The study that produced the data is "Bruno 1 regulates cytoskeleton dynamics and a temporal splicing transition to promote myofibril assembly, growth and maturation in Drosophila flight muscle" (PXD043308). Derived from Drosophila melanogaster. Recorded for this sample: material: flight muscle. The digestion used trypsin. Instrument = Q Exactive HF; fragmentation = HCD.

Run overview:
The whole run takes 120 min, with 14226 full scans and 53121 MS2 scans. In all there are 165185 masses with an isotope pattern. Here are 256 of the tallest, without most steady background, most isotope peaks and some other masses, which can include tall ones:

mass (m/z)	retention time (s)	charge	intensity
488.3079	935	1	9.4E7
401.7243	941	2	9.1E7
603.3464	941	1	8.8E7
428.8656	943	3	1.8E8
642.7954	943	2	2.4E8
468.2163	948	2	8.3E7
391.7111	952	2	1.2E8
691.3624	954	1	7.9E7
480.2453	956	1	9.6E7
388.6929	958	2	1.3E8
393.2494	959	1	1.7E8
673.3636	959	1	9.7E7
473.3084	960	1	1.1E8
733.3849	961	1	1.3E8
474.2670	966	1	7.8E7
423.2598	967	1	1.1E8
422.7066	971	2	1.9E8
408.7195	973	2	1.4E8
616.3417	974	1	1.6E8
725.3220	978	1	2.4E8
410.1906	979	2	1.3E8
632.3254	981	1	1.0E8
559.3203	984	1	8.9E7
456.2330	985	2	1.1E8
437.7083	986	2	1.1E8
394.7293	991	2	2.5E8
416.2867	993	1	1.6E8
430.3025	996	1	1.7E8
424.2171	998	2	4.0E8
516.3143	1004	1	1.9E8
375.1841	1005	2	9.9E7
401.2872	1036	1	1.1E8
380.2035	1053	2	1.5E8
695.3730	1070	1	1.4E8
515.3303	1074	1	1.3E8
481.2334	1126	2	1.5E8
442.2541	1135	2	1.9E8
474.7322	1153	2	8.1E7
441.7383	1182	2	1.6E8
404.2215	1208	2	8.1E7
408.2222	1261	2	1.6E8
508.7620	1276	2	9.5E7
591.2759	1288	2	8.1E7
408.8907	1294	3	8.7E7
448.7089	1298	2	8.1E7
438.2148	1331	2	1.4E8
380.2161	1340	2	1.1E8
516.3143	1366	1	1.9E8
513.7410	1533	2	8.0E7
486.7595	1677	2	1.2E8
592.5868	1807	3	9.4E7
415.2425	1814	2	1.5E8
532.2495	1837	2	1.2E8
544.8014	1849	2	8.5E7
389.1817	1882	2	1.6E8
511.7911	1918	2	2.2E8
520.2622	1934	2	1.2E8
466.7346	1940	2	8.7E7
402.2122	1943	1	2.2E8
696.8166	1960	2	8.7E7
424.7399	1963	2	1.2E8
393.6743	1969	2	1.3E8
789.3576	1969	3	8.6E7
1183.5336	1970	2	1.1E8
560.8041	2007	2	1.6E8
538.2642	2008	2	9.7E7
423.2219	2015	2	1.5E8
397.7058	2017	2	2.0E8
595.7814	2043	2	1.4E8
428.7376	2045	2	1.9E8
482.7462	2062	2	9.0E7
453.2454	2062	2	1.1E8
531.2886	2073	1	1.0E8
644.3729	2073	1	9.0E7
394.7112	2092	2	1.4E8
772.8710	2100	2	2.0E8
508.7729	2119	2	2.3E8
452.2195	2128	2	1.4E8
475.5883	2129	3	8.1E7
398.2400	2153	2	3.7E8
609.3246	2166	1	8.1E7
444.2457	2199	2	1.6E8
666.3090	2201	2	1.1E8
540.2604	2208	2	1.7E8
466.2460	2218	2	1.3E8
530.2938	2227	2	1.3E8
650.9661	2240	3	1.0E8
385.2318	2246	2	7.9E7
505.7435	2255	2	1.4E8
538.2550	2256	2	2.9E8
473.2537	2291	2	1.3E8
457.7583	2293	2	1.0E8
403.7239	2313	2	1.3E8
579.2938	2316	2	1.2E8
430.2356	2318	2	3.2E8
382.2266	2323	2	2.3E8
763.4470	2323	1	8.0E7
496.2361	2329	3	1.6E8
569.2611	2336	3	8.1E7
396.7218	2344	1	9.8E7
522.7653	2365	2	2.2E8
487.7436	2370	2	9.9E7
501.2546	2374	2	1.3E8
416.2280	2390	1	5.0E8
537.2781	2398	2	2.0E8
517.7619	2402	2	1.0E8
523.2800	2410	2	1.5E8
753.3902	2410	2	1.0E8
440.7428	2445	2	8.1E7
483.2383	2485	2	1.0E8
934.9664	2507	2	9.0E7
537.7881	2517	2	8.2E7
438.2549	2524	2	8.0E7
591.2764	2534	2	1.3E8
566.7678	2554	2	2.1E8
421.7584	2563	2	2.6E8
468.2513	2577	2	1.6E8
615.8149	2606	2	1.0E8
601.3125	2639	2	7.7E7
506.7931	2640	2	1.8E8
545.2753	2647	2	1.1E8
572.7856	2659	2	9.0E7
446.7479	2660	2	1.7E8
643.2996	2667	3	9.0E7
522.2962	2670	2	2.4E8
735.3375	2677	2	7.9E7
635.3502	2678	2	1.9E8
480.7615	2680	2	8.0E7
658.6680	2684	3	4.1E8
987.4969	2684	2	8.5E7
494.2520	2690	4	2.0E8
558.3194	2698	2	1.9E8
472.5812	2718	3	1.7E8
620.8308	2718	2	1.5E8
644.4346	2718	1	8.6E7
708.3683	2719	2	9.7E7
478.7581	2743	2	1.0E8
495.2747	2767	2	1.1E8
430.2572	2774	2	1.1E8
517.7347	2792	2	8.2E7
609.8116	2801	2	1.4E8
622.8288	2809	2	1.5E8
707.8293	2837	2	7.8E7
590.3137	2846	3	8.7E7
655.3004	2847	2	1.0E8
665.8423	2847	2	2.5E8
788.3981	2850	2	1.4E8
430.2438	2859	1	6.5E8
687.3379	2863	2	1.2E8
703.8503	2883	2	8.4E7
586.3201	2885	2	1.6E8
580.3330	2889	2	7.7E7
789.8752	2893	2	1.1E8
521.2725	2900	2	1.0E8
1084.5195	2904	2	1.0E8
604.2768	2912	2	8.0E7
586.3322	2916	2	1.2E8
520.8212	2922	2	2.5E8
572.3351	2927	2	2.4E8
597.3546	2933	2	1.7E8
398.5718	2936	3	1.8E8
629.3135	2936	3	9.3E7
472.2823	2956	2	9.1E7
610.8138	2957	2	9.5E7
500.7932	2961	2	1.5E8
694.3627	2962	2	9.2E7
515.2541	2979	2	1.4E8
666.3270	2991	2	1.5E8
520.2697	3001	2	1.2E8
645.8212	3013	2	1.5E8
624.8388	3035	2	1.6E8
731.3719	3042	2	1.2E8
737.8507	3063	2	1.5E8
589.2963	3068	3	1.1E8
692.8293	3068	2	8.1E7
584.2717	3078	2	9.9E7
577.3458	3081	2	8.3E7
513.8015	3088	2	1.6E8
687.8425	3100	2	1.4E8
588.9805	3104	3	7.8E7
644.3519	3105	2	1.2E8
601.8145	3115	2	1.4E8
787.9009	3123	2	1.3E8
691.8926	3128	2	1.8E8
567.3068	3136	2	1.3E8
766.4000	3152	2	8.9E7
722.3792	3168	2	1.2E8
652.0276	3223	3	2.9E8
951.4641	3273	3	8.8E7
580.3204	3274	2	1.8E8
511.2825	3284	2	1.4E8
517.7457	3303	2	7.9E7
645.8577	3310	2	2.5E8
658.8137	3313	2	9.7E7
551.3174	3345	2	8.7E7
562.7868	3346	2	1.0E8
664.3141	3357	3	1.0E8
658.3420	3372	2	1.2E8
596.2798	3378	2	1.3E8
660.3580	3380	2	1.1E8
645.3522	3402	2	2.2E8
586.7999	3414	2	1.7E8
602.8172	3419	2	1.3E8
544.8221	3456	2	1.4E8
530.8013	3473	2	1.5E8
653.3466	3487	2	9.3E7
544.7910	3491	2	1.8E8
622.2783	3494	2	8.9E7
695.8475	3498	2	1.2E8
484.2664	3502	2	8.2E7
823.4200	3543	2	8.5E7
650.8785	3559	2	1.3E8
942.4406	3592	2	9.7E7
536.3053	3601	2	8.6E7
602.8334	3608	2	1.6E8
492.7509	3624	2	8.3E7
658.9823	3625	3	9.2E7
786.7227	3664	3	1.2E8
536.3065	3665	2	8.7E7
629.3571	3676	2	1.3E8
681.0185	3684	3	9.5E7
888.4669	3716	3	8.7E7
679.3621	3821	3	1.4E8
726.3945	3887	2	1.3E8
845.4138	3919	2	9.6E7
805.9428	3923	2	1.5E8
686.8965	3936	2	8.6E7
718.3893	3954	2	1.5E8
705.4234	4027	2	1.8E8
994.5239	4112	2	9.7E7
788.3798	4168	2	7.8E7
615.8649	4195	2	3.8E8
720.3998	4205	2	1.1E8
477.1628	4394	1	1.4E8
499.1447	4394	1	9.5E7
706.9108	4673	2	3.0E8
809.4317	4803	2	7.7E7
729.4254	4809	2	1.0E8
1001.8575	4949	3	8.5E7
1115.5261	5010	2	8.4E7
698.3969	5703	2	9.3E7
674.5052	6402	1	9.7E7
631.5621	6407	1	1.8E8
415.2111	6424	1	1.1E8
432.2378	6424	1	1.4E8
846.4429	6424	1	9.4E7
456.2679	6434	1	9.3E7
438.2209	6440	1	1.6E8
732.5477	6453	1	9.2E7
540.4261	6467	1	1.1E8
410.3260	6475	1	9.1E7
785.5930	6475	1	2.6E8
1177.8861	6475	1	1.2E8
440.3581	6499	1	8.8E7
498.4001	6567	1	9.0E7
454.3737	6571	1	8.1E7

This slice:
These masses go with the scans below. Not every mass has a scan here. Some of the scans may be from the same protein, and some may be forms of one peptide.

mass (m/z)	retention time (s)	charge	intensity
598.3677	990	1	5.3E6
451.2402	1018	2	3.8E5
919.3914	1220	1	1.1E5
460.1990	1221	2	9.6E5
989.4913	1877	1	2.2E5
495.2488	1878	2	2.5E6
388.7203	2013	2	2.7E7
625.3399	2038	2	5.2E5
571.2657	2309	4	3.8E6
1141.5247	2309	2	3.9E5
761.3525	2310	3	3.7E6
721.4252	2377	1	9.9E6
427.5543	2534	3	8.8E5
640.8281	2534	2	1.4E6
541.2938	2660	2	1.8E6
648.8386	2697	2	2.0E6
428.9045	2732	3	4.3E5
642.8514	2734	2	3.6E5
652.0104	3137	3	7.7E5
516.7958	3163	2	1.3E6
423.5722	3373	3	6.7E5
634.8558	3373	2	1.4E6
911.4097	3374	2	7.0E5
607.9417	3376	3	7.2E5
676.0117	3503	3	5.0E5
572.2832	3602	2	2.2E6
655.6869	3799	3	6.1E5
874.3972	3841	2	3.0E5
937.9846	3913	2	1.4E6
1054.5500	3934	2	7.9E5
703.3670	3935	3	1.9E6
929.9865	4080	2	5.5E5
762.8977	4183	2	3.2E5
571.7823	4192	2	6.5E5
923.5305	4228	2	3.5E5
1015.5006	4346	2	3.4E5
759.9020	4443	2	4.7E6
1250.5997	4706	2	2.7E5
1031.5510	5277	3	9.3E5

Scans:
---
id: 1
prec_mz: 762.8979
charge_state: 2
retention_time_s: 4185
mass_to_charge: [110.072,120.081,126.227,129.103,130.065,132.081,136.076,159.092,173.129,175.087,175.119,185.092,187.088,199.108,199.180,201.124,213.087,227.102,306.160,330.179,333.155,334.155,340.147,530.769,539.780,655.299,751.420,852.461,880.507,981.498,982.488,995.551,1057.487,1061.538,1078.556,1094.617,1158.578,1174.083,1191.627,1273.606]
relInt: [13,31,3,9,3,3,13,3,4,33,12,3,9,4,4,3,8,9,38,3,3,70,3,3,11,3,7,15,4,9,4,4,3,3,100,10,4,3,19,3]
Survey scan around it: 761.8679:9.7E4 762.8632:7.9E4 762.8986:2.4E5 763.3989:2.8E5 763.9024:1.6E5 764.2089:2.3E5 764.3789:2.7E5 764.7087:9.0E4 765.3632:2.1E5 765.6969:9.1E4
Leading candidate: FWLPETSIQTFR - high, 99%
From: Chloride channel protein (ClC-b, Q7JZ25)
Fragment assignments: {"1078.556": "y9", "334.155": "b2", "306.160": "a2", "120.081": "immonium F", "1191.627": "y10", "852.461": "y7", "175.119": "y1", "539.780": "y9(2+)", "981.498": "y8", "227.102": "int PE", "751.420": "y6", "173.129": "int SI-CO", "199.108": "int PE-CO", "530.769": "y9-H2O(2+)", "159.092": "immonium W", "1061.538": "y9-NH3", "201.124": "int SI"}

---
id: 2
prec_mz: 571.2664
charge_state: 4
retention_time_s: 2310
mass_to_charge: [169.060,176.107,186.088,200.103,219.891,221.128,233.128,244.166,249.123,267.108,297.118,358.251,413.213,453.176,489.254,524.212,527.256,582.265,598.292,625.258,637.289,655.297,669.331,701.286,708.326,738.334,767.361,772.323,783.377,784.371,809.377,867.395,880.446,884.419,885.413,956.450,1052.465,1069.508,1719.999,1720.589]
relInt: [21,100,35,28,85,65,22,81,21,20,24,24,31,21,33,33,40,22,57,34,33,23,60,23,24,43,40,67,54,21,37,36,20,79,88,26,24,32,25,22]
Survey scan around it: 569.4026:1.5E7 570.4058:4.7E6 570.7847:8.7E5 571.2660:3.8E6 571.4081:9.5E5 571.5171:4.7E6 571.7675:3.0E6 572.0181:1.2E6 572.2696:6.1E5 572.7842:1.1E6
Leading candidate: FTADHEALAQEGQTNAANHEK - high, 99%
From: Ubiquitin carboxyl-terminal hydrolase (Uch, P35122)
Fragment assignments: {"885.413": "b8", "884.419": "y8", "772.323": "b7", "221.128": "a2", "669.331": "y6", "598.292": "y5", "783.377": "y7", "527.256": "y4", "867.395": "b8-H2O", "186.088": "int GQ", "1069.508": "y10", "413.213": "y3", "200.103": "y5(3+)", "956.450": "b9", "1052.465": "y10-NH3", "701.286": "b6", "655.297": "y12-NH3(2+)", "249.123": "b2", "267.108": "int HE"}

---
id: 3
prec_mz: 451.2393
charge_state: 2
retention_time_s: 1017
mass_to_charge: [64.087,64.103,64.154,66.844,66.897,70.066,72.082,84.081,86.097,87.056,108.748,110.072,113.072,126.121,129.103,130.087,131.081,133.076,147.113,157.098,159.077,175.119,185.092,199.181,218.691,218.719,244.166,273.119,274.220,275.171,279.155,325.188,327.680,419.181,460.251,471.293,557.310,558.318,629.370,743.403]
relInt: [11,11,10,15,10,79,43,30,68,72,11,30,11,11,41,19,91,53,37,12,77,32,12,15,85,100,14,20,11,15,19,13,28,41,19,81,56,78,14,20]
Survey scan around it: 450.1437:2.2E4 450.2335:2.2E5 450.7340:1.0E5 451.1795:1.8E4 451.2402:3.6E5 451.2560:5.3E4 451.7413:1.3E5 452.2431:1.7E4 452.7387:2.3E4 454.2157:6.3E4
Leading candidate: ASNASPVQK - high, 99%
From: MIP15309p (kuk-RB, D3DML4)
Fragment assignments: {"131.081": "a2", "471.293": "y4", "70.066": "immonium P", "558.318": "y5", "159.077": "b2", "87.056": "immonium N", "72.082": "immonium V", "129.103": "y1-H2O", "147.113": "y1", "84.081": "immonium K-NH3", "273.119": "b3", "743.403": "y7", "130.087": "y1-NH3", "275.171": "y2", "629.370": "y6", "325.188": "int PVQ", "157.098": "int SP-CO", "185.092": "int SP"}

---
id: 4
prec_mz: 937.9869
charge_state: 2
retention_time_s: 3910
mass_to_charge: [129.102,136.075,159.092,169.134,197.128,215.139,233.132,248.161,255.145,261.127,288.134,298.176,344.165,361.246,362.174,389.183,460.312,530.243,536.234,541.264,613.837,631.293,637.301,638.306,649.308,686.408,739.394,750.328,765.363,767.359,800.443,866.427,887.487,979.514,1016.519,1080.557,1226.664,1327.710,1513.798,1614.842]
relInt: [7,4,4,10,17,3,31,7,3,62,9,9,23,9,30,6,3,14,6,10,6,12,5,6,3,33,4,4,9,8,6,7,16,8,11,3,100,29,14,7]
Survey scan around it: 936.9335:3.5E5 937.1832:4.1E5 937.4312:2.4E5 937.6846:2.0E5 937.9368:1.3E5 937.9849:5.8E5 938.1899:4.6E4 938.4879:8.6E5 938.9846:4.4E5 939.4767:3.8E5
Leading candidate: M(+15.99)LTWTPLESNPEVLTK - high, 99%
From: Ubiquitin carboxyl-terminal hydrolase (Uch, P35122)
Fragment assignments: {"1226.664": "y11", "261.127": "b2", "686.408": "y6", "233.132": "a2", "362.174": "b3", "1327.710": "y12", "344.165": "b3-H2O", "197.128": "b2-CH4SO", "887.487": "y8", "1513.798": "y13", "530.243": "b4-H2O", "631.293": "b5-H2O", "1016.519": "y9", "541.264": "int PLESN", "288.134": "int TW", "298.176": "b3-CH4SO", "361.246": "y3", "248.161": "y2", "129.102": "y1-H2O", "1614.842": "y14", "389.183": "int TWT", "613.837": "y11(2+)", "800.443": "y7", "159.092": "immonium W", "460.312": "y4", "215.139": "int LT", "649.308": "b5"}

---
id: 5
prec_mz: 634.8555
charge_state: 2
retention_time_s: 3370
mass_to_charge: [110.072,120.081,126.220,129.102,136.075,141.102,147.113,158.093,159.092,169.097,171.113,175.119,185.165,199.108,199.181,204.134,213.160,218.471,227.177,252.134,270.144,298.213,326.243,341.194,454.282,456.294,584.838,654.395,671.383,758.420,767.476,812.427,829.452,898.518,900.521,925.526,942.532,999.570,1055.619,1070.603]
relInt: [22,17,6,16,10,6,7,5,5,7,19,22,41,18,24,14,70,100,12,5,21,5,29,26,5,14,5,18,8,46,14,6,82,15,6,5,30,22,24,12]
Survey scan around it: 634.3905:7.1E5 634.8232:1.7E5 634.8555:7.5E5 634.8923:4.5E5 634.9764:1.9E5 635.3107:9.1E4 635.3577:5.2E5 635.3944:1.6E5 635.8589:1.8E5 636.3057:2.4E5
Leading candidate: TPATMLSLLHGK - high, 99%
From: 1-Acylglycerol-3-phosphate O-acyltransferase 3, isoform E (Agpat3, D5AEK7)
Fragment assignments: {"341.194": "y3", "110.072": "immonium H", "999.570": "y9", "270.144": "b3", "171.113": "a2", "654.395": "y6", "199.108": "b2", "129.102": "y1-H2O", "898.518": "y8", "767.476": "y7", "204.134": "y2", "1070.603": "y10", "147.113": "y1", "252.134": "b3-H2O", "454.282": "y4"}
Likely co-fragmented peptide: LVLIASNTPALR, charge 2, m/z 634.39; its peaks: y1 175.119, b2 213.160, b3 326.243, y4 456.294, y6 671.383, y7 758.420, y8 829.452, y9 942.532, y10 1055.619

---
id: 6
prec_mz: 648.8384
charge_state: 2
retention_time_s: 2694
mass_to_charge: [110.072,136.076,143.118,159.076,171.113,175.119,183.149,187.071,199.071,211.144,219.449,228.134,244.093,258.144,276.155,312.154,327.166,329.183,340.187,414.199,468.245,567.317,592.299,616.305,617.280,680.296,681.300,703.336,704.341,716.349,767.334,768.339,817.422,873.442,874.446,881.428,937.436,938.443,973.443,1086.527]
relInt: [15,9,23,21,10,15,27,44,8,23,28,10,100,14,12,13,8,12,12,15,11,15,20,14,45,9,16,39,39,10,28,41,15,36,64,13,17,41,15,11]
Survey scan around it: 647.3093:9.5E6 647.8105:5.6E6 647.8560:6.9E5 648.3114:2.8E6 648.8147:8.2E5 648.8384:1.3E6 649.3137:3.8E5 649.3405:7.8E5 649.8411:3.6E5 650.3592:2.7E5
Leading candidate: IPLEQVPEDEK - high, 99%
From: 1-Acylglycerol-3-phosphate O-acyltransferase 3, isoform E (Agpat3, D5AEK7)
Fragment assignments: {"617.280": "y5", "183.149": "a2", "211.144": "b2", "592.299": "y10(2+)", "973.443": "y8", "414.199": "y7-NH3(2+)", "567.317": "int PLEQV", "258.144": "y2-H2O", "276.155": "y2", "340.187": "int PLE", "1086.527": "y9", "468.245": "int PLEQ", "716.349": "y6"}

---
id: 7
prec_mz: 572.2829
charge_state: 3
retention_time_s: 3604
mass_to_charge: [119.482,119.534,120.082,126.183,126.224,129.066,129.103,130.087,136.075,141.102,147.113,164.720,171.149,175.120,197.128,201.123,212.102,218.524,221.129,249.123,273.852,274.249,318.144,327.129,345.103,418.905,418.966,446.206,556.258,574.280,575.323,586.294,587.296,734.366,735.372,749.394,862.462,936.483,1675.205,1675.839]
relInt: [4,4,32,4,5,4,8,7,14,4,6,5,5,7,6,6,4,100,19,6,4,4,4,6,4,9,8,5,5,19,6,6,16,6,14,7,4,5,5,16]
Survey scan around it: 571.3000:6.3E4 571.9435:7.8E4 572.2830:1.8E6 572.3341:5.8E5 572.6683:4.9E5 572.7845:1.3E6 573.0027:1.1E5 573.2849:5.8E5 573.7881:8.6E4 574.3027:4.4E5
Leading candidate: unknown

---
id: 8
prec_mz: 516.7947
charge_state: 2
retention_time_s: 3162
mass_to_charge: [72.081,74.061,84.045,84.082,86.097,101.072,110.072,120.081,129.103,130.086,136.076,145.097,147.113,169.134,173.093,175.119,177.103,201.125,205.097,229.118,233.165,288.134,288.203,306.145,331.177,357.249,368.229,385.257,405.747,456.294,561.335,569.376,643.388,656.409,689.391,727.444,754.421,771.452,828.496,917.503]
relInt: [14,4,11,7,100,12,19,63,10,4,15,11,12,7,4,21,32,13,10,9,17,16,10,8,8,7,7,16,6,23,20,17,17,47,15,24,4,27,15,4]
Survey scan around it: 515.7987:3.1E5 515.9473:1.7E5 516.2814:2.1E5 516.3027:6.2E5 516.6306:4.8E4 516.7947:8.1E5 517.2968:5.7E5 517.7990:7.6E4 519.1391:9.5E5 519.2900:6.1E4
Leading candidate: GFTASLAPIR - high, 99%
From: 1-Acylglycerol-3-phosphate O-acyltransferase 3, isoform E (Agpat3, D5AEK7)
Fragment assignments: {"86.097": "immonium L/I", "120.081": "immonium F", "656.409": "y6", "177.103": "a2", "727.444": "y7", "456.294": "y4", "175.119": "y1", "569.376": "y5", "385.257": "y3", "288.134": "b3-H2O", "828.496": "y8", "201.125": "int SL", "145.097": "int TA-CO", "205.097": "b2", "288.203": "y2", "306.145": "b3", "368.229": "y3-NH3", "405.747": "y8-H2O(2+)", "74.061": "immonium T", "173.093": "int TA"}

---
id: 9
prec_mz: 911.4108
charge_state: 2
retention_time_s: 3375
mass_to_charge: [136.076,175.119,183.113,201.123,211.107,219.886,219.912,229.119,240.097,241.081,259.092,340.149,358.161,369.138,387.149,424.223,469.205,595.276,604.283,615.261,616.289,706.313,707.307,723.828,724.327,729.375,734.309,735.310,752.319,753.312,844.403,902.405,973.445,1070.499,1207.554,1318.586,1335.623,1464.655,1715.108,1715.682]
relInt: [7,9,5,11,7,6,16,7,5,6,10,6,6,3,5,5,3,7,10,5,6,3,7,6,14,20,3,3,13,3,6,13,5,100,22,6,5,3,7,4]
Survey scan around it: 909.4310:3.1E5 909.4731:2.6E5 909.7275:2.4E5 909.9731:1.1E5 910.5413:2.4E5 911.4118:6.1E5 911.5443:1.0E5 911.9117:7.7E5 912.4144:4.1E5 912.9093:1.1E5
Leading candidate: EVEEQHPEDLFYMR - high, 99%
From: Ubiquitin carboxyl-terminal hydrolase (Uch, P35122)
Fragment assignments: {"1070.499": "y8", "1207.554": "y9", "729.375": "y5", "724.327": "y11-NH3(2+)", "902.405": "precursor-H2O(2+)", "752.319": "b6", "201.123": "a2", "604.283": "y9(2+)", "259.092": "int EE", "175.119": "y1", "211.107": "b2-H2O", "595.276": "y9-H2O(2+)", "229.119": "b2", "136.076": "immonium Y", "358.161": "b3", "844.403": "y6", "616.289": "y4", "340.149": "b3-H2O", "241.081": "int EE-H2O", "1318.586": "y10-NH3", "723.828": "y11-H2O(2+)", "1335.623": "y10", "973.445": "y7", "615.261": "b5", "424.223": "int LFY", "387.149": "int EEQ", "734.309": "b6-H2O", "369.138": "int EEQ-H2O", "1464.655": "y11"}

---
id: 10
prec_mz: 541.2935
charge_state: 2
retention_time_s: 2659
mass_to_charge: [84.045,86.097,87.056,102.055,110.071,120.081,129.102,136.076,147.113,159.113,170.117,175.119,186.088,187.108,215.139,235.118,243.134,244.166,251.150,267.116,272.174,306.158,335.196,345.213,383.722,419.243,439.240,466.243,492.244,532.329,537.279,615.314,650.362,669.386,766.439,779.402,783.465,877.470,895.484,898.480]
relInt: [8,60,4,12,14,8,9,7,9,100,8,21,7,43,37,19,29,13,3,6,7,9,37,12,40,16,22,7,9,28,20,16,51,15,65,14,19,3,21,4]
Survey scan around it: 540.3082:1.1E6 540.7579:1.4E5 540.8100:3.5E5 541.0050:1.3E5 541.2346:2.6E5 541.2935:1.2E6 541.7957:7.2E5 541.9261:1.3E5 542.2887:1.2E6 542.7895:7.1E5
Leading candidate: SVEPHLLMR - high, 99%
From: 1-Acylglycerol-3-phosphate O-acyltransferase 3, isoform E (Agpat3, D5AEK7)
Fragment assignments: {"159.113": "a2", "766.439": "y6", "86.097": "immonium L/I", "187.108": "b2", "383.722": "y6(2+)", "335.196": "y5(2+)", "532.329": "y4", "439.240": "y7-H2O(2+)", "895.484": "y7", "175.119": "y1", "235.118": "int PH", "419.243": "y3", "669.386": "y5", "110.071": "immonium H", "102.055": "immonium E", "306.158": "y2", "84.045": "immonium E-H2O", "251.150": "int HL", "877.470": "y7-H2O"}

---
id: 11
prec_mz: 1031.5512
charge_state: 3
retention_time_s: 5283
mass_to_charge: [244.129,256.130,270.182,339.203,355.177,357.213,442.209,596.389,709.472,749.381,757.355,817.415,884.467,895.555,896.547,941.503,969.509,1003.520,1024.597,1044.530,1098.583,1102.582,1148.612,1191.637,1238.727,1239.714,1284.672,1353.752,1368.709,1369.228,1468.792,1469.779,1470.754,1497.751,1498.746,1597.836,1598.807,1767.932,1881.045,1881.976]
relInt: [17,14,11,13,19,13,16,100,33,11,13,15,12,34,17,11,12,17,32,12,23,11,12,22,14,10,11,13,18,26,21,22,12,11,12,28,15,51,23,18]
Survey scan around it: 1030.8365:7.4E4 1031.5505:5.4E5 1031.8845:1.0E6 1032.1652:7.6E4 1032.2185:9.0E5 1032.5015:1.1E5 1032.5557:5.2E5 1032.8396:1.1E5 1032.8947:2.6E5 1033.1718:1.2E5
Leading candidate: LGVSPAWSVTDVIGLEDDTLEWIPRPVK - high, 99%
From: Ubiquitin carboxyl-terminal hydrolase (Uch, P35122)
Fragment assignments: {"596.389": "y5", "1767.932": "y15", "895.555": "y7", "709.472": "y6", "1024.597": "y8", "1597.836": "y13", "1098.583": "y19(2+)", "1191.637": "y21(2+)", "1468.792": "y12", "355.177": "int PAW", "1368.709": "y24(2+)", "244.129": "int GVS", "442.209": "int SPAW", "1238.727": "y10", "256.130": "int SPA", "1353.752": "y11", "357.213": "b4", "339.203": "b4-H2O", "884.467": "y15(2+)", "270.182": "b3", "1284.672": "y22(2+)"}

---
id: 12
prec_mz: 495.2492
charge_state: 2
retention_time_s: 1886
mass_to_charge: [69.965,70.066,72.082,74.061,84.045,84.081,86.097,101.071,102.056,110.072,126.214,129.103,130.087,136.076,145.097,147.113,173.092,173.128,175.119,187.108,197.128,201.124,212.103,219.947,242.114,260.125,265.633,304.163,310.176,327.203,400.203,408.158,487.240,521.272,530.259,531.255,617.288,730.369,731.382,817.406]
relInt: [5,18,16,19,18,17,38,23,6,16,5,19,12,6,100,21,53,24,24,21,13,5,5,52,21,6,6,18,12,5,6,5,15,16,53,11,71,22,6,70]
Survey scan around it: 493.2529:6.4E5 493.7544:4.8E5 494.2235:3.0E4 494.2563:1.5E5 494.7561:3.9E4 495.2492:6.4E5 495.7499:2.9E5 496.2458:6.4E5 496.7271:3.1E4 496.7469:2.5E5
Leading candidate: TASLSPEER - high, 99%
From: Ubiquitin carboxyl-terminal hydrolase (Uch, P35122)
Fragment assignments: {"145.097": "a2", "617.288": "y5", "817.406": "y7", "530.259": "y4", "173.092": "b2", "86.097": "immonium L/I", "175.119": "y1", "173.128": "int SL-CO", "730.369": "y6", "242.114": "b3-H2O", "74.061": "a1", "304.163": "y2", "70.066": "immonium P", "84.045": "immonium E-H2O", "260.125": "b3", "400.203": "y7-H2O(2+)", "102.056": "immonium E", "265.633": "y4(2+)", "201.124": "int SL"}

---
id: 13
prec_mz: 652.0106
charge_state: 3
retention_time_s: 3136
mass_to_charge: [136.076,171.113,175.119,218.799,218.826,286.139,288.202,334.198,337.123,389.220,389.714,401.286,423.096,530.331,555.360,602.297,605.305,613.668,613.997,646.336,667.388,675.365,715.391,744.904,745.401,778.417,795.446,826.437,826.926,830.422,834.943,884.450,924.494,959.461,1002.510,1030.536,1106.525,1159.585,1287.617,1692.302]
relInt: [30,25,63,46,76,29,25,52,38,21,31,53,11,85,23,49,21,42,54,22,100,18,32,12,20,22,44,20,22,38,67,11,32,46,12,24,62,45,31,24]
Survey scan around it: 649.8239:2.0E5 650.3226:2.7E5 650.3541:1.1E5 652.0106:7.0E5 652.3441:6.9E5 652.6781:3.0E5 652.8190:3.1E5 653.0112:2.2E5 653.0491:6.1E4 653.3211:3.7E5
Leading candidate: DGIYRPLSQEQHELLR - high, 99%
From: Very long-chain fatty acid transport protein (Fatp3, Q8SXR7)
Fragment assignments: {"667.388": "y5", "530.331": "y4", "834.943": "y13(2+)", "175.119": "y1", "613.997": "y15(3+) M+1", "401.286": "y3", "334.198": "y5(2+)", "1159.585": "b10", "795.446": "y6", "613.668": "y15(3+)", "924.494": "y7", "389.714": "y6-NH3(2+)", "1287.617": "b11", "136.076": "immonium Y", "286.139": "b3", "288.202": "y2", "171.113": "int GI", "1030.536": "b9", "778.417": "y6-NH3", "646.336": "precursor-NH3(3+)", "605.305": "b5", "389.220": "y6-H2O(2+)", "745.401": "y12-NH3(2+) M+1", "826.437": "y13-NH3(2+)", "675.365": "y11(2+)", "744.904": "y12-NH3(2+)", "884.450": "b8-H2O"}
Likely co-fragmented peptide: TPFEDC(+57.02)PVALR, charge 2, m/z 652.82; its peaks: y5 555.360, y6 715.391, y7 830.422, y8 959.461, y9 1106.525

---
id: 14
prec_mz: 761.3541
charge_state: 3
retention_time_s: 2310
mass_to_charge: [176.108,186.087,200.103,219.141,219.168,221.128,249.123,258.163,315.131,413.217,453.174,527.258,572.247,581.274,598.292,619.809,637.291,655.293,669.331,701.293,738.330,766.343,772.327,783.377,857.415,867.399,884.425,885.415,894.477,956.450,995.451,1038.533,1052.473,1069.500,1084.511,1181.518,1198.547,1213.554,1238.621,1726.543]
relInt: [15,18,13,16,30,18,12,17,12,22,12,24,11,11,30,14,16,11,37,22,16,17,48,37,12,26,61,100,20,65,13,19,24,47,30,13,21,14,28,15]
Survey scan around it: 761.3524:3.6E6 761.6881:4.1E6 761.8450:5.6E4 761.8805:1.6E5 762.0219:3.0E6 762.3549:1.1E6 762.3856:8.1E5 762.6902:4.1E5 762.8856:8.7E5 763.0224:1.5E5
Same neutral mass as scan 2, at another charge and at about the same time. The peaks in common include that scan's b9, y3, y4, y5, y6, y7, y8 and y10.
Leading candidate: FTADHEALAQEGQTNAANHEK - high, 99%
From: Ubiquitin carboxyl-terminal hydrolase (Uch, P35122)
Fragment assignments: {"885.415": "b8", "956.450": "b9", "884.425": "y8", "772.327": "b7", "1069.500": "y10", "669.331": "y6", "783.377": "y7", "598.292": "y5", "1084.511": "b10", "867.399": "b8-H2O", "1052.473": "y10-NH3", "527.258": "y4", "413.217": "y3", "701.293": "b6", "1198.547": "y11", "186.087": "int GQ", "221.128": "a2", "766.343": "y7-NH3", "1213.554": "b11", "1181.518": "y11-NH3", "995.451": "y9-NH3", "200.103": "int AQ", "249.123": "b2", "453.174": "int ADHE", "857.415": "a8", "315.131": "int QEG", "655.293": "y12-NH3(2+)", "572.247": "b5", "581.274": "y5-NH3"}

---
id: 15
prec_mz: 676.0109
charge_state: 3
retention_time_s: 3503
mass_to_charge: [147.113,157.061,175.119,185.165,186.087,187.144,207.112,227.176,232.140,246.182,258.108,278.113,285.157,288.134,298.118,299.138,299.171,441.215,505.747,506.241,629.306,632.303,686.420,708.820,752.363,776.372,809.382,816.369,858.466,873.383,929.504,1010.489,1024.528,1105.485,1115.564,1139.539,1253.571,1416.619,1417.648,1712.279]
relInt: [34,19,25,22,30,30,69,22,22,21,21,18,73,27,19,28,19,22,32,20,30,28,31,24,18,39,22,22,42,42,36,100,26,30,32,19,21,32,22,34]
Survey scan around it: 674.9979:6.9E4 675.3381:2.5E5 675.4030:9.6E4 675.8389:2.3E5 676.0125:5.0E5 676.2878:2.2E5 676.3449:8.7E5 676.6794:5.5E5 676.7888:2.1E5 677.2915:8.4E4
Leading candidate: VGQILVYNEPHFYYQR - high, 99%
From: GH10876p (DNaseII, Q7JYM9)
Fragment assignments: {"1010.489": "y7", "285.157": "b3", "776.372": "y5", "1416.619": "y10", "505.747": "y7(2+)", "629.306": "y4", "175.119": "y1", "708.820": "y10(2+)", "1253.571": "y9", "1139.539": "y8", "299.171": "int GQI"}

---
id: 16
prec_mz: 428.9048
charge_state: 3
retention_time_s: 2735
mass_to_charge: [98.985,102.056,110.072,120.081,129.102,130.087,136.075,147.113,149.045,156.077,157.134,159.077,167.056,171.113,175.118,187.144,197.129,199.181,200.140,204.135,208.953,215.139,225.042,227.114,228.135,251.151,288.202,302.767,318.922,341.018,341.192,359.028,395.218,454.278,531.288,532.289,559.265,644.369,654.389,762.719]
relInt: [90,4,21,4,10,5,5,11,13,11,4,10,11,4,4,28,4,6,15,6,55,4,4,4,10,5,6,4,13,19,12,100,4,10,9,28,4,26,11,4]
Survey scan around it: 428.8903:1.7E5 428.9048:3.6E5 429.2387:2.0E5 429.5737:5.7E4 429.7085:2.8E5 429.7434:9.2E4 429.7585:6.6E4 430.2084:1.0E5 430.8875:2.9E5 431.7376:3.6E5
Against scan 5, the neutral mass is about 16.00 Da heavier. The peaks in common include scan 5's y1, y2, y3, y4 and y6.
Leading candidate: TPATM(+15.99)LSLLHGK - fairly high, 90%
From: 1-Acylglycerol-3-phosphate O-acyltransferase 3, isoform E (Agpat3, D5AEK7)
Fragment assignments: {"532.289": "b10-H2O(2+)", "110.072": "immonium H", "341.192": "y3", "654.389": "y6", "147.113": "y1", "129.102": "y1-H2O", "454.278": "y4", "204.135": "y2", "130.087": "y1-NH3", "171.113": "a2"}

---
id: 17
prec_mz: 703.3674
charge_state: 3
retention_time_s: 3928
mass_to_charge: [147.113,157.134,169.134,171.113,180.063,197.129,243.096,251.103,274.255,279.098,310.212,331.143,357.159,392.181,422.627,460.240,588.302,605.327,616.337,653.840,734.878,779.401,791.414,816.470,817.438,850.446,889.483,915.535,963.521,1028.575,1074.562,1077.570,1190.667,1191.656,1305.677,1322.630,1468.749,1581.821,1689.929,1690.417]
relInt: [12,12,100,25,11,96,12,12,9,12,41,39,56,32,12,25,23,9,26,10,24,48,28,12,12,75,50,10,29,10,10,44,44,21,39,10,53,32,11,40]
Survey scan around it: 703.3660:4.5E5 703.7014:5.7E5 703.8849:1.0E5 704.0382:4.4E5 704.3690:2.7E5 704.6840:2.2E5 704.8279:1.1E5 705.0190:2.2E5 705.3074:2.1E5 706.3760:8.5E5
Leading candidate: GLC(+57.02)PVIYDINLAYRPTDK - high, 99%
From: 1-Acylglycerol-3-phosphate O-acyltransferase 3, isoform E (Agpat3, D5AEK7)
Fragment assignments: {"169.134": "int PV-CO", "197.129": "int PV", "850.446": "y7", "357.159": "int C(+57.02)PV", "1468.749": "y12", "889.483": "y15(2+)", "779.401": "y6", "1077.570": "y9", "1190.667": "y10", "310.212": "int PVI", "1305.677": "y11", "331.143": "b3", "392.181": "int IYD", "1581.821": "y13", "963.521": "y8", "791.414": "y13(2+)", "616.337": "y5", "171.113": "b2", "460.240": "y4", "734.878": "y12(2+)", "588.302": "int PVIYD", "251.103": "int YD-CO", "279.098": "int YD", "147.113": "y1"}

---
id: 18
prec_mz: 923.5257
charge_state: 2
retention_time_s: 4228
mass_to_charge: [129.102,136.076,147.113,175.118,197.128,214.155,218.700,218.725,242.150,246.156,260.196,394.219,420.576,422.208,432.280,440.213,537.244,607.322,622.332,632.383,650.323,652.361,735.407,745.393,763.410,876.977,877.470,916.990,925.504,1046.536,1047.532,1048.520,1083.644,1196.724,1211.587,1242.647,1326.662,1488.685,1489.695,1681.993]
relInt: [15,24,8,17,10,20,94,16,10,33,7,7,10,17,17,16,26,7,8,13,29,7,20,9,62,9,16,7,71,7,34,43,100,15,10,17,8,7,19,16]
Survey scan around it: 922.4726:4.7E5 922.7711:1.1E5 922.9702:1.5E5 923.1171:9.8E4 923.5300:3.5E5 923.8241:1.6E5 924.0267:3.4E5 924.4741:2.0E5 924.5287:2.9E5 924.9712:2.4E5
Leading candidate: GVAGHDLLPGAVDLVTALK - fairly high, 90%
From: Very long-chain fatty acid transport protein (Fatp3, Q8SXR7)
Fragment assignments: {"1083.644": "y11", "763.410": "b8", "650.323": "b7", "537.244": "b6", "422.208": "b5", "432.280": "y4", "440.213": "int PGAVD", "1196.724": "y12", "129.102": "a2", "745.393": "b8-H2O", "147.113": "y1", "622.332": "a7", "260.196": "y2", "394.219": "a5"}

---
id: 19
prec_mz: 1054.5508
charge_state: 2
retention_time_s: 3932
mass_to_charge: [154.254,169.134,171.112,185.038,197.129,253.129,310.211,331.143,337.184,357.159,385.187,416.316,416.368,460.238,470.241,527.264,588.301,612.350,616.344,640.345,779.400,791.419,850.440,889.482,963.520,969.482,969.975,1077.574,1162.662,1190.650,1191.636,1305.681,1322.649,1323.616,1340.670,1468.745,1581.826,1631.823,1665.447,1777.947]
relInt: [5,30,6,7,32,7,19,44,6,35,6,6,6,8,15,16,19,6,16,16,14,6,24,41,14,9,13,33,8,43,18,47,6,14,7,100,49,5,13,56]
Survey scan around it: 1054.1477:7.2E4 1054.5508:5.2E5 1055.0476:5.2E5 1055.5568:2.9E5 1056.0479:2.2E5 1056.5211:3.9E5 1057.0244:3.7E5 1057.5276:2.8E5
The same neutral mass as scan 17, in a different charge state and at about the same time. Recurring here: that scan's y8, y9, y10, y11, y12, y13, y13(2+) and y15(2+).
Leading candidate: GLC(+57.02)PVIYDINLAYRPTDK - high, 99%
From: 1-Acylglycerol-3-phosphate O-acyltransferase 3, isoform E (Agpat3, D5AEK7)
Fragment assignments: {"1468.745": "y12", "1777.947": "y15", "1581.826": "y13", "1305.681": "y11", "331.143": "b3", "1190.650": "y10", "889.482": "y15(2+)", "357.159": "int C(+57.02)PV", "1077.574": "y9", "197.129": "int PV", "169.134": "int PV-CO", "850.440": "y7", "310.211": "int PVI", "588.301": "int PVIYD", "527.264": "b5", "616.344": "y5", "640.345": "b6", "470.241": "int LC(+57.02)PV", "963.520": "y8", "779.400": "y6", "969.975": "y16(2+) M+1", "969.482": "y16(2+)", "460.238": "y4", "171.112": "b2", "612.350": "a6", "791.419": "y13(2+)", "1631.823": "b14-NH3"}

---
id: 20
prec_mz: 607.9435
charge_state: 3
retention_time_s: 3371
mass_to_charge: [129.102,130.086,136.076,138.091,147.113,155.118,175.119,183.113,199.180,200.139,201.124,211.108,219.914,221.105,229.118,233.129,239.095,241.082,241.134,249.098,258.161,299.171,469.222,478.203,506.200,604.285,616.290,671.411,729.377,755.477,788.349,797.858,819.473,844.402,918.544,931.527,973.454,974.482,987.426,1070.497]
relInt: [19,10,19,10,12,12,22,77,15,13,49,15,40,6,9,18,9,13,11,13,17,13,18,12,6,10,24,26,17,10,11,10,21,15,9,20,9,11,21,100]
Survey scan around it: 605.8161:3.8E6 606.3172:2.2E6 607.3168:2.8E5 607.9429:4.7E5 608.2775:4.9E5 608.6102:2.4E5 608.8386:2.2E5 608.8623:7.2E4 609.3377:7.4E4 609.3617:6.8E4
The same neutral mass as scan 9, at another charge and at about the same time. The peaks in common include scan 9's b2, y1, y4, y5, y6, y7, y8 and y9(2+).
Leading candidate: EVEEQHPEDLFYMR - high, 99%
From: Ubiquitin carboxyl-terminal hydrolase (Uch, P35122)
Fragment assignments: {"1070.497": "y8", "201.124": "a2", "616.290": "y4", "175.119": "y1", "136.076": "immonium Y", "469.222": "y3", "729.377": "y5", "211.108": "b2-H2O", "844.402": "y6", "788.349": "y12-H2O(2+)", "604.285": "y9(2+)", "973.454": "y7", "229.118": "b2"}

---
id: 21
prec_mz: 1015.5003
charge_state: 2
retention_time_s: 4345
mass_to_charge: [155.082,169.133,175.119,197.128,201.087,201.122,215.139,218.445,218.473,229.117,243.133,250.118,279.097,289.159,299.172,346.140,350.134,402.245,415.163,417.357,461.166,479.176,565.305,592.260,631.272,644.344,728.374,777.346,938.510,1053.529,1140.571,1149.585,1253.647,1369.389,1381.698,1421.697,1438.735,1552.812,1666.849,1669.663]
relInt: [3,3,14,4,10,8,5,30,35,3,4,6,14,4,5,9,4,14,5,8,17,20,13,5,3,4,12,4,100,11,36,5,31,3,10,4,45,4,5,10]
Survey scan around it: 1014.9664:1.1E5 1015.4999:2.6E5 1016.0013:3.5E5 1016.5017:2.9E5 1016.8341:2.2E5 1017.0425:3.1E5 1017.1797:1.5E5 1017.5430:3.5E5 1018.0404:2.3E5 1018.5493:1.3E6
Leading candidate: EAYDIGQLSDPIYYLNR - high, 99%
From: Very long-chain fatty acid transport protein (Fatp3, Q8SXR7)
Fragment assignments: {"938.510": "y7", "1438.735": "y12", "1140.571": "y9", "1253.647": "y10", "479.176": "b4", "461.166": "b4-H2O", "175.119": "y1", "402.245": "y3", "279.097": "int YD", "565.305": "y4", "728.374": "y5", "1053.529": "y8", "201.087": "b2", "1381.698": "y11", "346.140": "b3-H2O", "201.122": "int LS", "592.260": "b5", "299.172": "int IGQ", "1666.849": "y14", "350.134": "int AYD", "289.159": "y2", "1421.697": "y12-NH3", "777.346": "b7", "229.117": "int DI", "631.272": "b6-H2O"}

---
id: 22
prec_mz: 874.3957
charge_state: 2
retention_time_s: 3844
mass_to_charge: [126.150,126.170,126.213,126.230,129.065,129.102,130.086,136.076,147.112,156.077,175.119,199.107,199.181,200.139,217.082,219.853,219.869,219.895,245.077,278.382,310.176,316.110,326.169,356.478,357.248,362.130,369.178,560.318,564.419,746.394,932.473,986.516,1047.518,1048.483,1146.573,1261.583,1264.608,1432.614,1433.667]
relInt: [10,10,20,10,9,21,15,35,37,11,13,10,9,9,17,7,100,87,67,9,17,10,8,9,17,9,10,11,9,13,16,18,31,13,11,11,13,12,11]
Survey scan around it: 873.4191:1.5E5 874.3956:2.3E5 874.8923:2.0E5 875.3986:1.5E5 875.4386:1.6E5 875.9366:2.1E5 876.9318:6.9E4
Leading candidate: DEAGNDVDWWHLYK - fairly high, 90%
From: GH10876p (DNaseII, Q7JYM9)
Fragment assignments: {"245.077": "b2", "147.112": "y1", "136.076": "immonium Y", "1047.518": "y7", "129.102": "y1-H2O", "217.082": "a2", "310.176": "y2", "932.473": "y6", "130.086": "y1-NH3", "746.394": "y5", "1261.583": "y9", "560.318": "y4", "1146.573": "y8", "316.110": "b3"}

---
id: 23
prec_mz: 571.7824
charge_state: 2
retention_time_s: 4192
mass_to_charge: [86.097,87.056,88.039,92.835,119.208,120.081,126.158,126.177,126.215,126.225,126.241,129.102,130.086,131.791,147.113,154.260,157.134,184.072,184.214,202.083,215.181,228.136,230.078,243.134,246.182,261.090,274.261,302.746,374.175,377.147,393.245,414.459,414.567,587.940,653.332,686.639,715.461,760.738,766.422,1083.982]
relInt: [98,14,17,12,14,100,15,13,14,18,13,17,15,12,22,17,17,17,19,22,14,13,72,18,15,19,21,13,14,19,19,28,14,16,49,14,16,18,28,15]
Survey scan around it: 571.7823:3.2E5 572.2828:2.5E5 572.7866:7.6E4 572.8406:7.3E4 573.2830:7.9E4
Leading candidate: NDFIEMFVK - high, 99%
From: LD35289p (Dmel\CG8003, Q9VTB0)
Fragment assignments: {"120.081": "immonium F", "86.097": "immonium L/I", "230.078": "b2", "653.332": "y5", "766.422": "y6", "147.113": "y1", "202.083": "a2", "393.245": "y3", "261.090": "int EM", "377.147": "b3", "243.134": "int IE", "129.102": "y1-H2O", "88.039": "immonium D", "130.086": "y1-NH3", "246.182": "y2", "374.175": "int IEM", "87.056": "a1"}

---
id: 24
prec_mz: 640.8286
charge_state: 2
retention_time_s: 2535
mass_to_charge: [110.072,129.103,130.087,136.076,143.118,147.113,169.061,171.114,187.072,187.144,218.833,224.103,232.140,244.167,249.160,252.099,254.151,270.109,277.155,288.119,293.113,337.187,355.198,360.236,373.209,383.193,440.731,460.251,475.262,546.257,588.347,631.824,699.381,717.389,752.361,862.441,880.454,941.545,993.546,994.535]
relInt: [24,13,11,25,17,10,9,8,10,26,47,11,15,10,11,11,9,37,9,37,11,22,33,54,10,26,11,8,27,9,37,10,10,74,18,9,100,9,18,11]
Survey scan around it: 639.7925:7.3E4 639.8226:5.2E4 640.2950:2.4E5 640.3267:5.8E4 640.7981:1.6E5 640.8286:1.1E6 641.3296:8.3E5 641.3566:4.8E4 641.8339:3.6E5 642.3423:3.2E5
Leading candidate: EGTLYELDGRK - high, 99%
From: Ubiquitin carboxyl-terminal hydrolase (Uch, P35122)
Fragment assignments: {"880.454": "y7", "717.389": "y6", "360.236": "y3", "588.347": "y5", "288.119": "b3", "270.109": "b3-H2O", "475.262": "y4", "383.193": "b4-H2O", "136.076": "immonium Y", "993.546": "y8", "129.103": "y1-H2O", "440.731": "y7(2+)", "130.087": "y1-NH3", "249.160": "int LY-CO", "293.113": "int YE", "631.824": "precursor-H2O(2+)", "147.113": "y1", "187.072": "b2", "699.381": "y6-H2O", "169.061": "b2-H2O", "546.257": "b5-H2O", "862.441": "y7-H2O", "277.155": "int LY"}

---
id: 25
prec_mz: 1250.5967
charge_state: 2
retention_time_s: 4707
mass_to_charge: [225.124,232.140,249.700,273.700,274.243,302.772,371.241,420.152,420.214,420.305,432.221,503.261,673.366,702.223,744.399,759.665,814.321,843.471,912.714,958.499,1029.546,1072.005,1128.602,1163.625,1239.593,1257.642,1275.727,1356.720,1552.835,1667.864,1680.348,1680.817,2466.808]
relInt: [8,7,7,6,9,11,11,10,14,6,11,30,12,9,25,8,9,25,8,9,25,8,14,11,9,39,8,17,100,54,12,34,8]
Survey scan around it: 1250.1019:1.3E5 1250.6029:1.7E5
Leading candidate: ESSDGENIDPVVEVADVAAVAAEGR with an M+1 precursor - high, 98%
From: MIP15309p (kuk-RB, D3DML4)
Fragment assignments: {"1552.835": "y16", "1667.864": "y17", "1257.642": "y13", "503.261": "y5", "744.399": "y8", "843.471": "y9", "1356.720": "y14", "1128.602": "y12", "673.366": "y7", "432.221": "y4", "702.223": "b7-NH3", "814.321": "b8-H2O", "958.499": "y10", "232.140": "y2"}

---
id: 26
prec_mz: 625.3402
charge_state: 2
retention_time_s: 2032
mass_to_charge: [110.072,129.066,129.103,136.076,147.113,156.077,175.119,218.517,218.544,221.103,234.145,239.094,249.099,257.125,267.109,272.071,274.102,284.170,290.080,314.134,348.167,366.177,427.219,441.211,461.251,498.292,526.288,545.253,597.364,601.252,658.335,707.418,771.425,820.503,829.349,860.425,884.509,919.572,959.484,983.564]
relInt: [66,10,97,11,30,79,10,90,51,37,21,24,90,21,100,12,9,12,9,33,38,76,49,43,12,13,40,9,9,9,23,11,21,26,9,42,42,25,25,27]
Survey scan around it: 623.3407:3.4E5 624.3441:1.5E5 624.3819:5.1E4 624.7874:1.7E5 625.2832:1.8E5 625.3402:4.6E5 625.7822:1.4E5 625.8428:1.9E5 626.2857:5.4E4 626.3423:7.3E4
Leading candidate: EHVLLIM(+15.99)NHK - high, 99%
From: 1-Acylglycerol-3-phosphate O-acyltransferase 3, isoform E (Agpat3, D5AEK7)
Fragment assignments: {"267.109": "b2", "129.103": "y1-H2O", "249.099": "b2-H2O", "366.177": "b3", "110.072": "immonium H", "884.509": "y7", "348.167": "b3-H2O", "147.113": "y1", "983.564": "y8", "820.503": "y7-CH4SO", "919.572": "y8-CH4SO", "658.335": "y5", "771.425": "y6", "284.170": "y2", "461.251": "b4-H2O", "707.418": "y6-CH4SO", "545.253": "y4"}

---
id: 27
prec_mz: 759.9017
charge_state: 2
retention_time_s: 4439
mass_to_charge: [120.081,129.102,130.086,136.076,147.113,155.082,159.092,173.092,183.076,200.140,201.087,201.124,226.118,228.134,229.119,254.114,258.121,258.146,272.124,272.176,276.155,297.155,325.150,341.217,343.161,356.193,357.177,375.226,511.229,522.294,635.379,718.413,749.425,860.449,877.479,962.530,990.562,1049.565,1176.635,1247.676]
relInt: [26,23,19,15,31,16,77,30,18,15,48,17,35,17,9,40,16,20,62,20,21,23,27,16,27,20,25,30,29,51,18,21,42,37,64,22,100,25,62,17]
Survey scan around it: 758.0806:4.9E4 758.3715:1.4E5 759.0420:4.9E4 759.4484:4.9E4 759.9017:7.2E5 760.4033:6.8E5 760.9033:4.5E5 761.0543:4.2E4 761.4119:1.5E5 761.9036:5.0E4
Leading candidate: EAAAWLQNLFVEK - high, 99%
From: 1-Acylglycerol-3-phosphate O-acyltransferase 3, isoform E (Agpat3, D5AEK7)
Fragment assignments: {"990.562": "y8", "159.092": "immonium W", "877.479": "y7", "272.124": "b3", "1176.635": "y9", "522.294": "y4", "201.087": "b2", "749.425": "y6", "254.114": "b3-H2O", "860.449": "y7-NH3", "147.113": "y1", "173.092": "a2", "375.226": "y3", "511.229": "b5-H2O", "343.161": "b4", "325.150": "b4-H2O", "120.081": "immonium F", "129.102": "y1-H2O", "276.155": "y2", "356.193": "int LQN", "258.146": "y2-H2O", "130.086": "y1-NH3", "635.379": "y5", "183.076": "b2-H2O", "228.134": "int NL", "1247.676": "y10", "200.140": "int NL-CO"}
Likely co-fragmented peptide: VEQISPFPFDLVK, charge 2, m/z 759.92; its peaks: b2 229.119, b3 357.177, y6 718.413, y8 962.530, y9 1049.565

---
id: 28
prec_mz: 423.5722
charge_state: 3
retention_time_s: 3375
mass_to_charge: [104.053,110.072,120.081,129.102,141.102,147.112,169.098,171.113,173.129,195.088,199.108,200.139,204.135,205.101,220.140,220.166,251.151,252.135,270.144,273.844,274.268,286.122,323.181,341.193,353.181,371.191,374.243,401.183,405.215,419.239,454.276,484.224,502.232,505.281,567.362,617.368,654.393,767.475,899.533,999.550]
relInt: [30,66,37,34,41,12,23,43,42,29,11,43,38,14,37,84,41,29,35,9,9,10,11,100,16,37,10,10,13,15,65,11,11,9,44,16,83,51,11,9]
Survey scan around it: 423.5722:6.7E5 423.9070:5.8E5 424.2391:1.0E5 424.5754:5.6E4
Same neutral mass as scan 5, in a different charge state and at about the same time. The peaks in common include scan 5's b2, b3, y1, y2, y3, y4, y6 and y7.
Leading candidate: TPATMLSLLHGK - high, 98%
From: 1-Acylglycerol-3-phosphate O-acyltransferase 3, isoform E (Agpat3, D5AEK7)
Fragment assignments: {"341.193": "y3", "654.393": "y6", "110.072": "immonium H", "454.276": "y4", "767.475": "y7", "567.362": "y5", "171.113": "a2", "141.102": "int PA-CO", "251.151": "int LH", "204.135": "y2", "371.191": "b4", "270.144": "b3", "129.102": "y1-H2O", "104.053": "immonium M", "252.135": "b3-H2O", "195.088": "int HG", "169.098": "int PA", "353.181": "b4-H2O", "147.112": "y1", "484.224": "b5-H2O", "199.108": "b2", "323.181": "y3-H2O", "502.232": "b5", "401.183": "int PATM"}

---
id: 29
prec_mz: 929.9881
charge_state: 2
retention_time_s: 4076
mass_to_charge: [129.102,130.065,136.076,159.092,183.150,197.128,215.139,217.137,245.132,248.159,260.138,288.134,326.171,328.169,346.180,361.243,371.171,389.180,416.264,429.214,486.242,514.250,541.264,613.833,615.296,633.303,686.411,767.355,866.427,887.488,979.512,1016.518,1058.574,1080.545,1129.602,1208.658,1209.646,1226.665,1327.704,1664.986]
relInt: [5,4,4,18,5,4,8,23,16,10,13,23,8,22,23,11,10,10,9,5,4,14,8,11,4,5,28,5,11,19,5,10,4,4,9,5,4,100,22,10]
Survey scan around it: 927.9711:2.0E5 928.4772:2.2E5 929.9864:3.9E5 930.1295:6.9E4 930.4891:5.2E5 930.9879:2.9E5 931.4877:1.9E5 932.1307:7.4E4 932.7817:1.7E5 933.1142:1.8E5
Against scan 4, this peptide measures about 16.00 Da lighter. The peaks in common include that scan's y2, y3, y6, y8, y9, y11, y11(2+) and y12. Shifted by that mass: that scan's b2 to 245.132, b3 to 346.180, b5 to 633.303.
Leading candidate: MLTWTPLESNPEVLTK - high, 99%
From: Ubiquitin carboxyl-terminal hydrolase (Uch, P35122)
Fragment assignments: {"1226.665": "y11", "686.411": "y6", "346.180": "b3", "217.137": "a2", "288.134": "int TW", "328.169": "b3-H2O", "1327.704": "y12", "887.488": "y8", "159.092": "immonium W", "245.132": "b2", "514.250": "b4-H2O", "260.138": "int TW-CO", "361.243": "y3", "613.833": "y11(2+)", "1016.518": "y9", "371.171": "int TWT-H2O", "389.180": "int TWT", "248.159": "y2", "1129.602": "y10", "215.139": "int LT", "326.171": "int PEV", "541.264": "int PLESN", "129.102": "y1-H2O", "633.303": "b5", "1208.658": "y11-H2O", "615.296": "b5-H2O", "1209.646": "y11-NH3", "197.128": "int LT-H2O"}

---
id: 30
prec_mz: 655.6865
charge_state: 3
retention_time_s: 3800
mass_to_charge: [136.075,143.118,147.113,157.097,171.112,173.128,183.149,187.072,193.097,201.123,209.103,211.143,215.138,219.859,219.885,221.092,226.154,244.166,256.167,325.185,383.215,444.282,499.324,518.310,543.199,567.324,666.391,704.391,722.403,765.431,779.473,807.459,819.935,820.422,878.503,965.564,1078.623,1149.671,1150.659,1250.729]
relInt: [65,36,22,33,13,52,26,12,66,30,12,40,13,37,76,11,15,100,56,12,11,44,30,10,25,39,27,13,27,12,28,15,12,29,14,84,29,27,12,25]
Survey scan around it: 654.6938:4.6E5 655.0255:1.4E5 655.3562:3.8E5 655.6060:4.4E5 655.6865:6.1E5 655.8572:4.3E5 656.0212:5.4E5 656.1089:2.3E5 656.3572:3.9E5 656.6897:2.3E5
Leading candidate: GVVASDGETAIWIVHSVPK - high, 99%
From: GH10876p (DNaseII, Q7JYM9)
Fragment assignments: {"244.166": "y2", "965.564": "y8", "256.167": "b3", "567.324": "y5", "157.097": "b2", "1078.623": "y9", "779.473": "y7", "1149.671": "y10", "666.391": "y6", "1250.729": "y11", "147.113": "y1", "226.154": "y2-H2O", "325.185": "y6-NH3(2+)", "819.935": "y15(2+)"}

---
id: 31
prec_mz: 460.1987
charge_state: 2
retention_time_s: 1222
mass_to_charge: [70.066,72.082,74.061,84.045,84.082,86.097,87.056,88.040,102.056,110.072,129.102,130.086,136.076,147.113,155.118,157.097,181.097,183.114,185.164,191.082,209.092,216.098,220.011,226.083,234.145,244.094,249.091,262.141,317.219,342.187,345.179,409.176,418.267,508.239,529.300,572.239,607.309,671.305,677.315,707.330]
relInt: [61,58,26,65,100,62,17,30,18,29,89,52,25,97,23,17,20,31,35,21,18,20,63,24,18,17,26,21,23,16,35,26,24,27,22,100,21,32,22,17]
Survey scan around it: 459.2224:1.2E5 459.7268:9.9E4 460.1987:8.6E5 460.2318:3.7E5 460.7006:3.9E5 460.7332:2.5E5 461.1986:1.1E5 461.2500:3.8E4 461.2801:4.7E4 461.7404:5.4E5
Leading candidate: M(+15.99)TVYM(+15.99)DK - high, 99%
From: 1-Acylglycerol-3-phosphate O-acyltransferase 3, isoform E (Agpat3, D5AEK7)
Fragment assignments: {"572.239": "y4", "84.082": "immonium K-NH3", "147.113": "y1", "129.102": "y1-H2O", "72.082": "immonium V", "130.086": "y1-NH3", "345.179": "y3-CH4SO", "671.305": "y5", "88.040": "immonium D", "508.239": "y4-CH4SO", "409.176": "y3", "249.091": "b2", "74.061": "immonium T", "136.076": "immonium Y", "607.309": "y5-CH4SO", "262.141": "y2"}

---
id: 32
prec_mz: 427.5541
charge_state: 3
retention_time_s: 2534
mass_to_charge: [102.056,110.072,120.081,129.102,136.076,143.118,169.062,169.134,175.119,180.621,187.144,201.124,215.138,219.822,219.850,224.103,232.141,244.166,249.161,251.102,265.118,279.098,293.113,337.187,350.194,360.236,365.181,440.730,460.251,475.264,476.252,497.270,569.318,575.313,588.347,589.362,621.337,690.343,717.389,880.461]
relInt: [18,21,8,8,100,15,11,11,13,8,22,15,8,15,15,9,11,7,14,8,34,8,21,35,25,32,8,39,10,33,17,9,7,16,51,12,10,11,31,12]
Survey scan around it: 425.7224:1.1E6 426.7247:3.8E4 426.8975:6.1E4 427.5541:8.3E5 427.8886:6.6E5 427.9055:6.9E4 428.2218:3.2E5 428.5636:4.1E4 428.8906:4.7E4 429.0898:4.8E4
Same neutral mass as scan 24, at another charge and at about the same time. Recurring here: that scan's y3, y4, y5, y6, y7 and y7(2+).
Leading candidate: EGTLYELDGRK - high, 99%
From: Ubiquitin carboxyl-terminal hydrolase (Uch, P35122)
Fragment assignments: {"136.076": "immonium Y", "588.347": "y5", "440.730": "y7(2+)", "265.118": "int YE-CO", "475.264": "y4", "360.236": "y3", "717.389": "y6", "350.194": "y6-H2O(2+)", "187.144": "int TL-CO", "293.113": "int YE", "102.056": "a1", "880.461": "y7", "169.062": "b2-H2O", "497.270": "y8(2+)", "180.621": "y3(2+)", "129.102": "y1-H2O", "215.138": "int TL"}

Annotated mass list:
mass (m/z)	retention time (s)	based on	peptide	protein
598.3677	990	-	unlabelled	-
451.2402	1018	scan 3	ASNASPVQK	kuk-RB
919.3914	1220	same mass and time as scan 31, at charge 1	M(+15.99)TVYM(+15.99)DK	Agpat3
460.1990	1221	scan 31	M(+15.99)TVYM(+15.99)DK	Agpat3
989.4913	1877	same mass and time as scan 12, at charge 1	TASLSPEER	Uch
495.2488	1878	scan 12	TASLSPEER	Uch
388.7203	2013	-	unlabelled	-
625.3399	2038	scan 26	EHVLLIM(+15.99)NHK	Agpat3
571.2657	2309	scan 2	FTADHEALAQEGQTNAANHEK	Uch
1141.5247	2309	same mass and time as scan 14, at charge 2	FTADHEALAQEGQTNAANHEK	Uch
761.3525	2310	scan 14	FTADHEALAQEGQTNAANHEK	Uch
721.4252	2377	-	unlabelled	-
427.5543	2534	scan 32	EGTLYELDGRK	Uch
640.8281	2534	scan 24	EGTLYELDGRK	Uch
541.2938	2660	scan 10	SVEPHLLMR	Agpat3
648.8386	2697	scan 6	IPLEQVPEDEK	Agpat3
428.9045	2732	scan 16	TPATM(+15.99)LSLLHGK	Agpat3
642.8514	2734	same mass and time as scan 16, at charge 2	TPATM(+15.99)LSLLHGK	Agpat3
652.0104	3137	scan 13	DGIYRPLSQEQHELLR	Fatp3
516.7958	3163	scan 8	GFTASLAPIR	Agpat3
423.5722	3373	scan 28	TPATMLSLLHGK	Agpat3
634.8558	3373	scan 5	TPATMLSLLHGK	Agpat3
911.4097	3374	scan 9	EVEEQHPEDLFYMR	Uch
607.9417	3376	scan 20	EVEEQHPEDLFYMR	Uch
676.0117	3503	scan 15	VGQILVYNEPHFYYQR	DNaseII
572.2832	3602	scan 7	unlabelled	-
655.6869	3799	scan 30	GVVASDGETAIWIVHSVPK	DNaseII
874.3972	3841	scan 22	DEAGNDVDWWHLYK	DNaseII
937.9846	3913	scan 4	M(+15.99)LTWTPLESNPEVLTK	Uch
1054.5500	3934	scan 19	GLC(+57.02)PVIYDINLAYRPTDK	Agpat3
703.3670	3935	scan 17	GLC(+57.02)PVIYDINLAYRPTDK	Agpat3
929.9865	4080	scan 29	MLTWTPLESNPEVLTK	Uch
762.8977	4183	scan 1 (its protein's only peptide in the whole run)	FWLPETSIQTFR	ClC-b (rests on one peptide)
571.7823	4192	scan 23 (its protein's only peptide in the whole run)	NDFIEMFVK	LD35289p (Q9VTB0) (rests on one peptide)
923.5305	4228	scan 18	GVAGHDLLPGAVDLVTALK	Fatp3
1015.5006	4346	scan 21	EAYDIGQLSDPIYYLNR	Fatp3
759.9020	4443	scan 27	EAAAWLQNLFVEK	Agpat3
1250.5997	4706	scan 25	ESSDGENIDPVVEVADVAAVAAEGR with an M+1 precursor	kuk-RB
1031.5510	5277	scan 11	LGVSPAWSVTDVIGLEDDTLEWIPRPVK	Uch

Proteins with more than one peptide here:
- Scans 2, 4, 9, 11, 12, 14, 20, 24, 29 and 32: 6 peptides of Ubiquitin carboxyl-terminal hydrolase (Uch, P35122). These scans cover residues 1-16, 21-48, 73-86, 122-130, 140-160 and 172-182 of its 227 residues.
- Scans 3 and 25: 2 peptides of MIP15309p (kuk-RB, D3DML4). These scans cover residues 296-304 and 578-602 of its 608 residues.
- Scans 5, 6, 8, 10, 16, 17, 19, 26, 27, 28 and 31: 8 peptides of 1-Acylglycerol-3-phosphate O-acyltransferase 3, isoform E (Agpat3, D5AEK7). These scans cover residues 85-91, 101-110, 223-271 and 273-296 of its 397 residues.
- Scans 13, 18 and 21: 3 peptides of Very long-chain fatty acid transport protein (Fatp3, Q8SXR7). These scans cover residues 248-266 and 649-681 of its 687 residues.
- Scans 15, 22 and 30: 3 peptides of GH10876p (DNaseII, Q7JYM9). These scans cover residues 33-46, 127-145 and 178-193 of its 372 residues.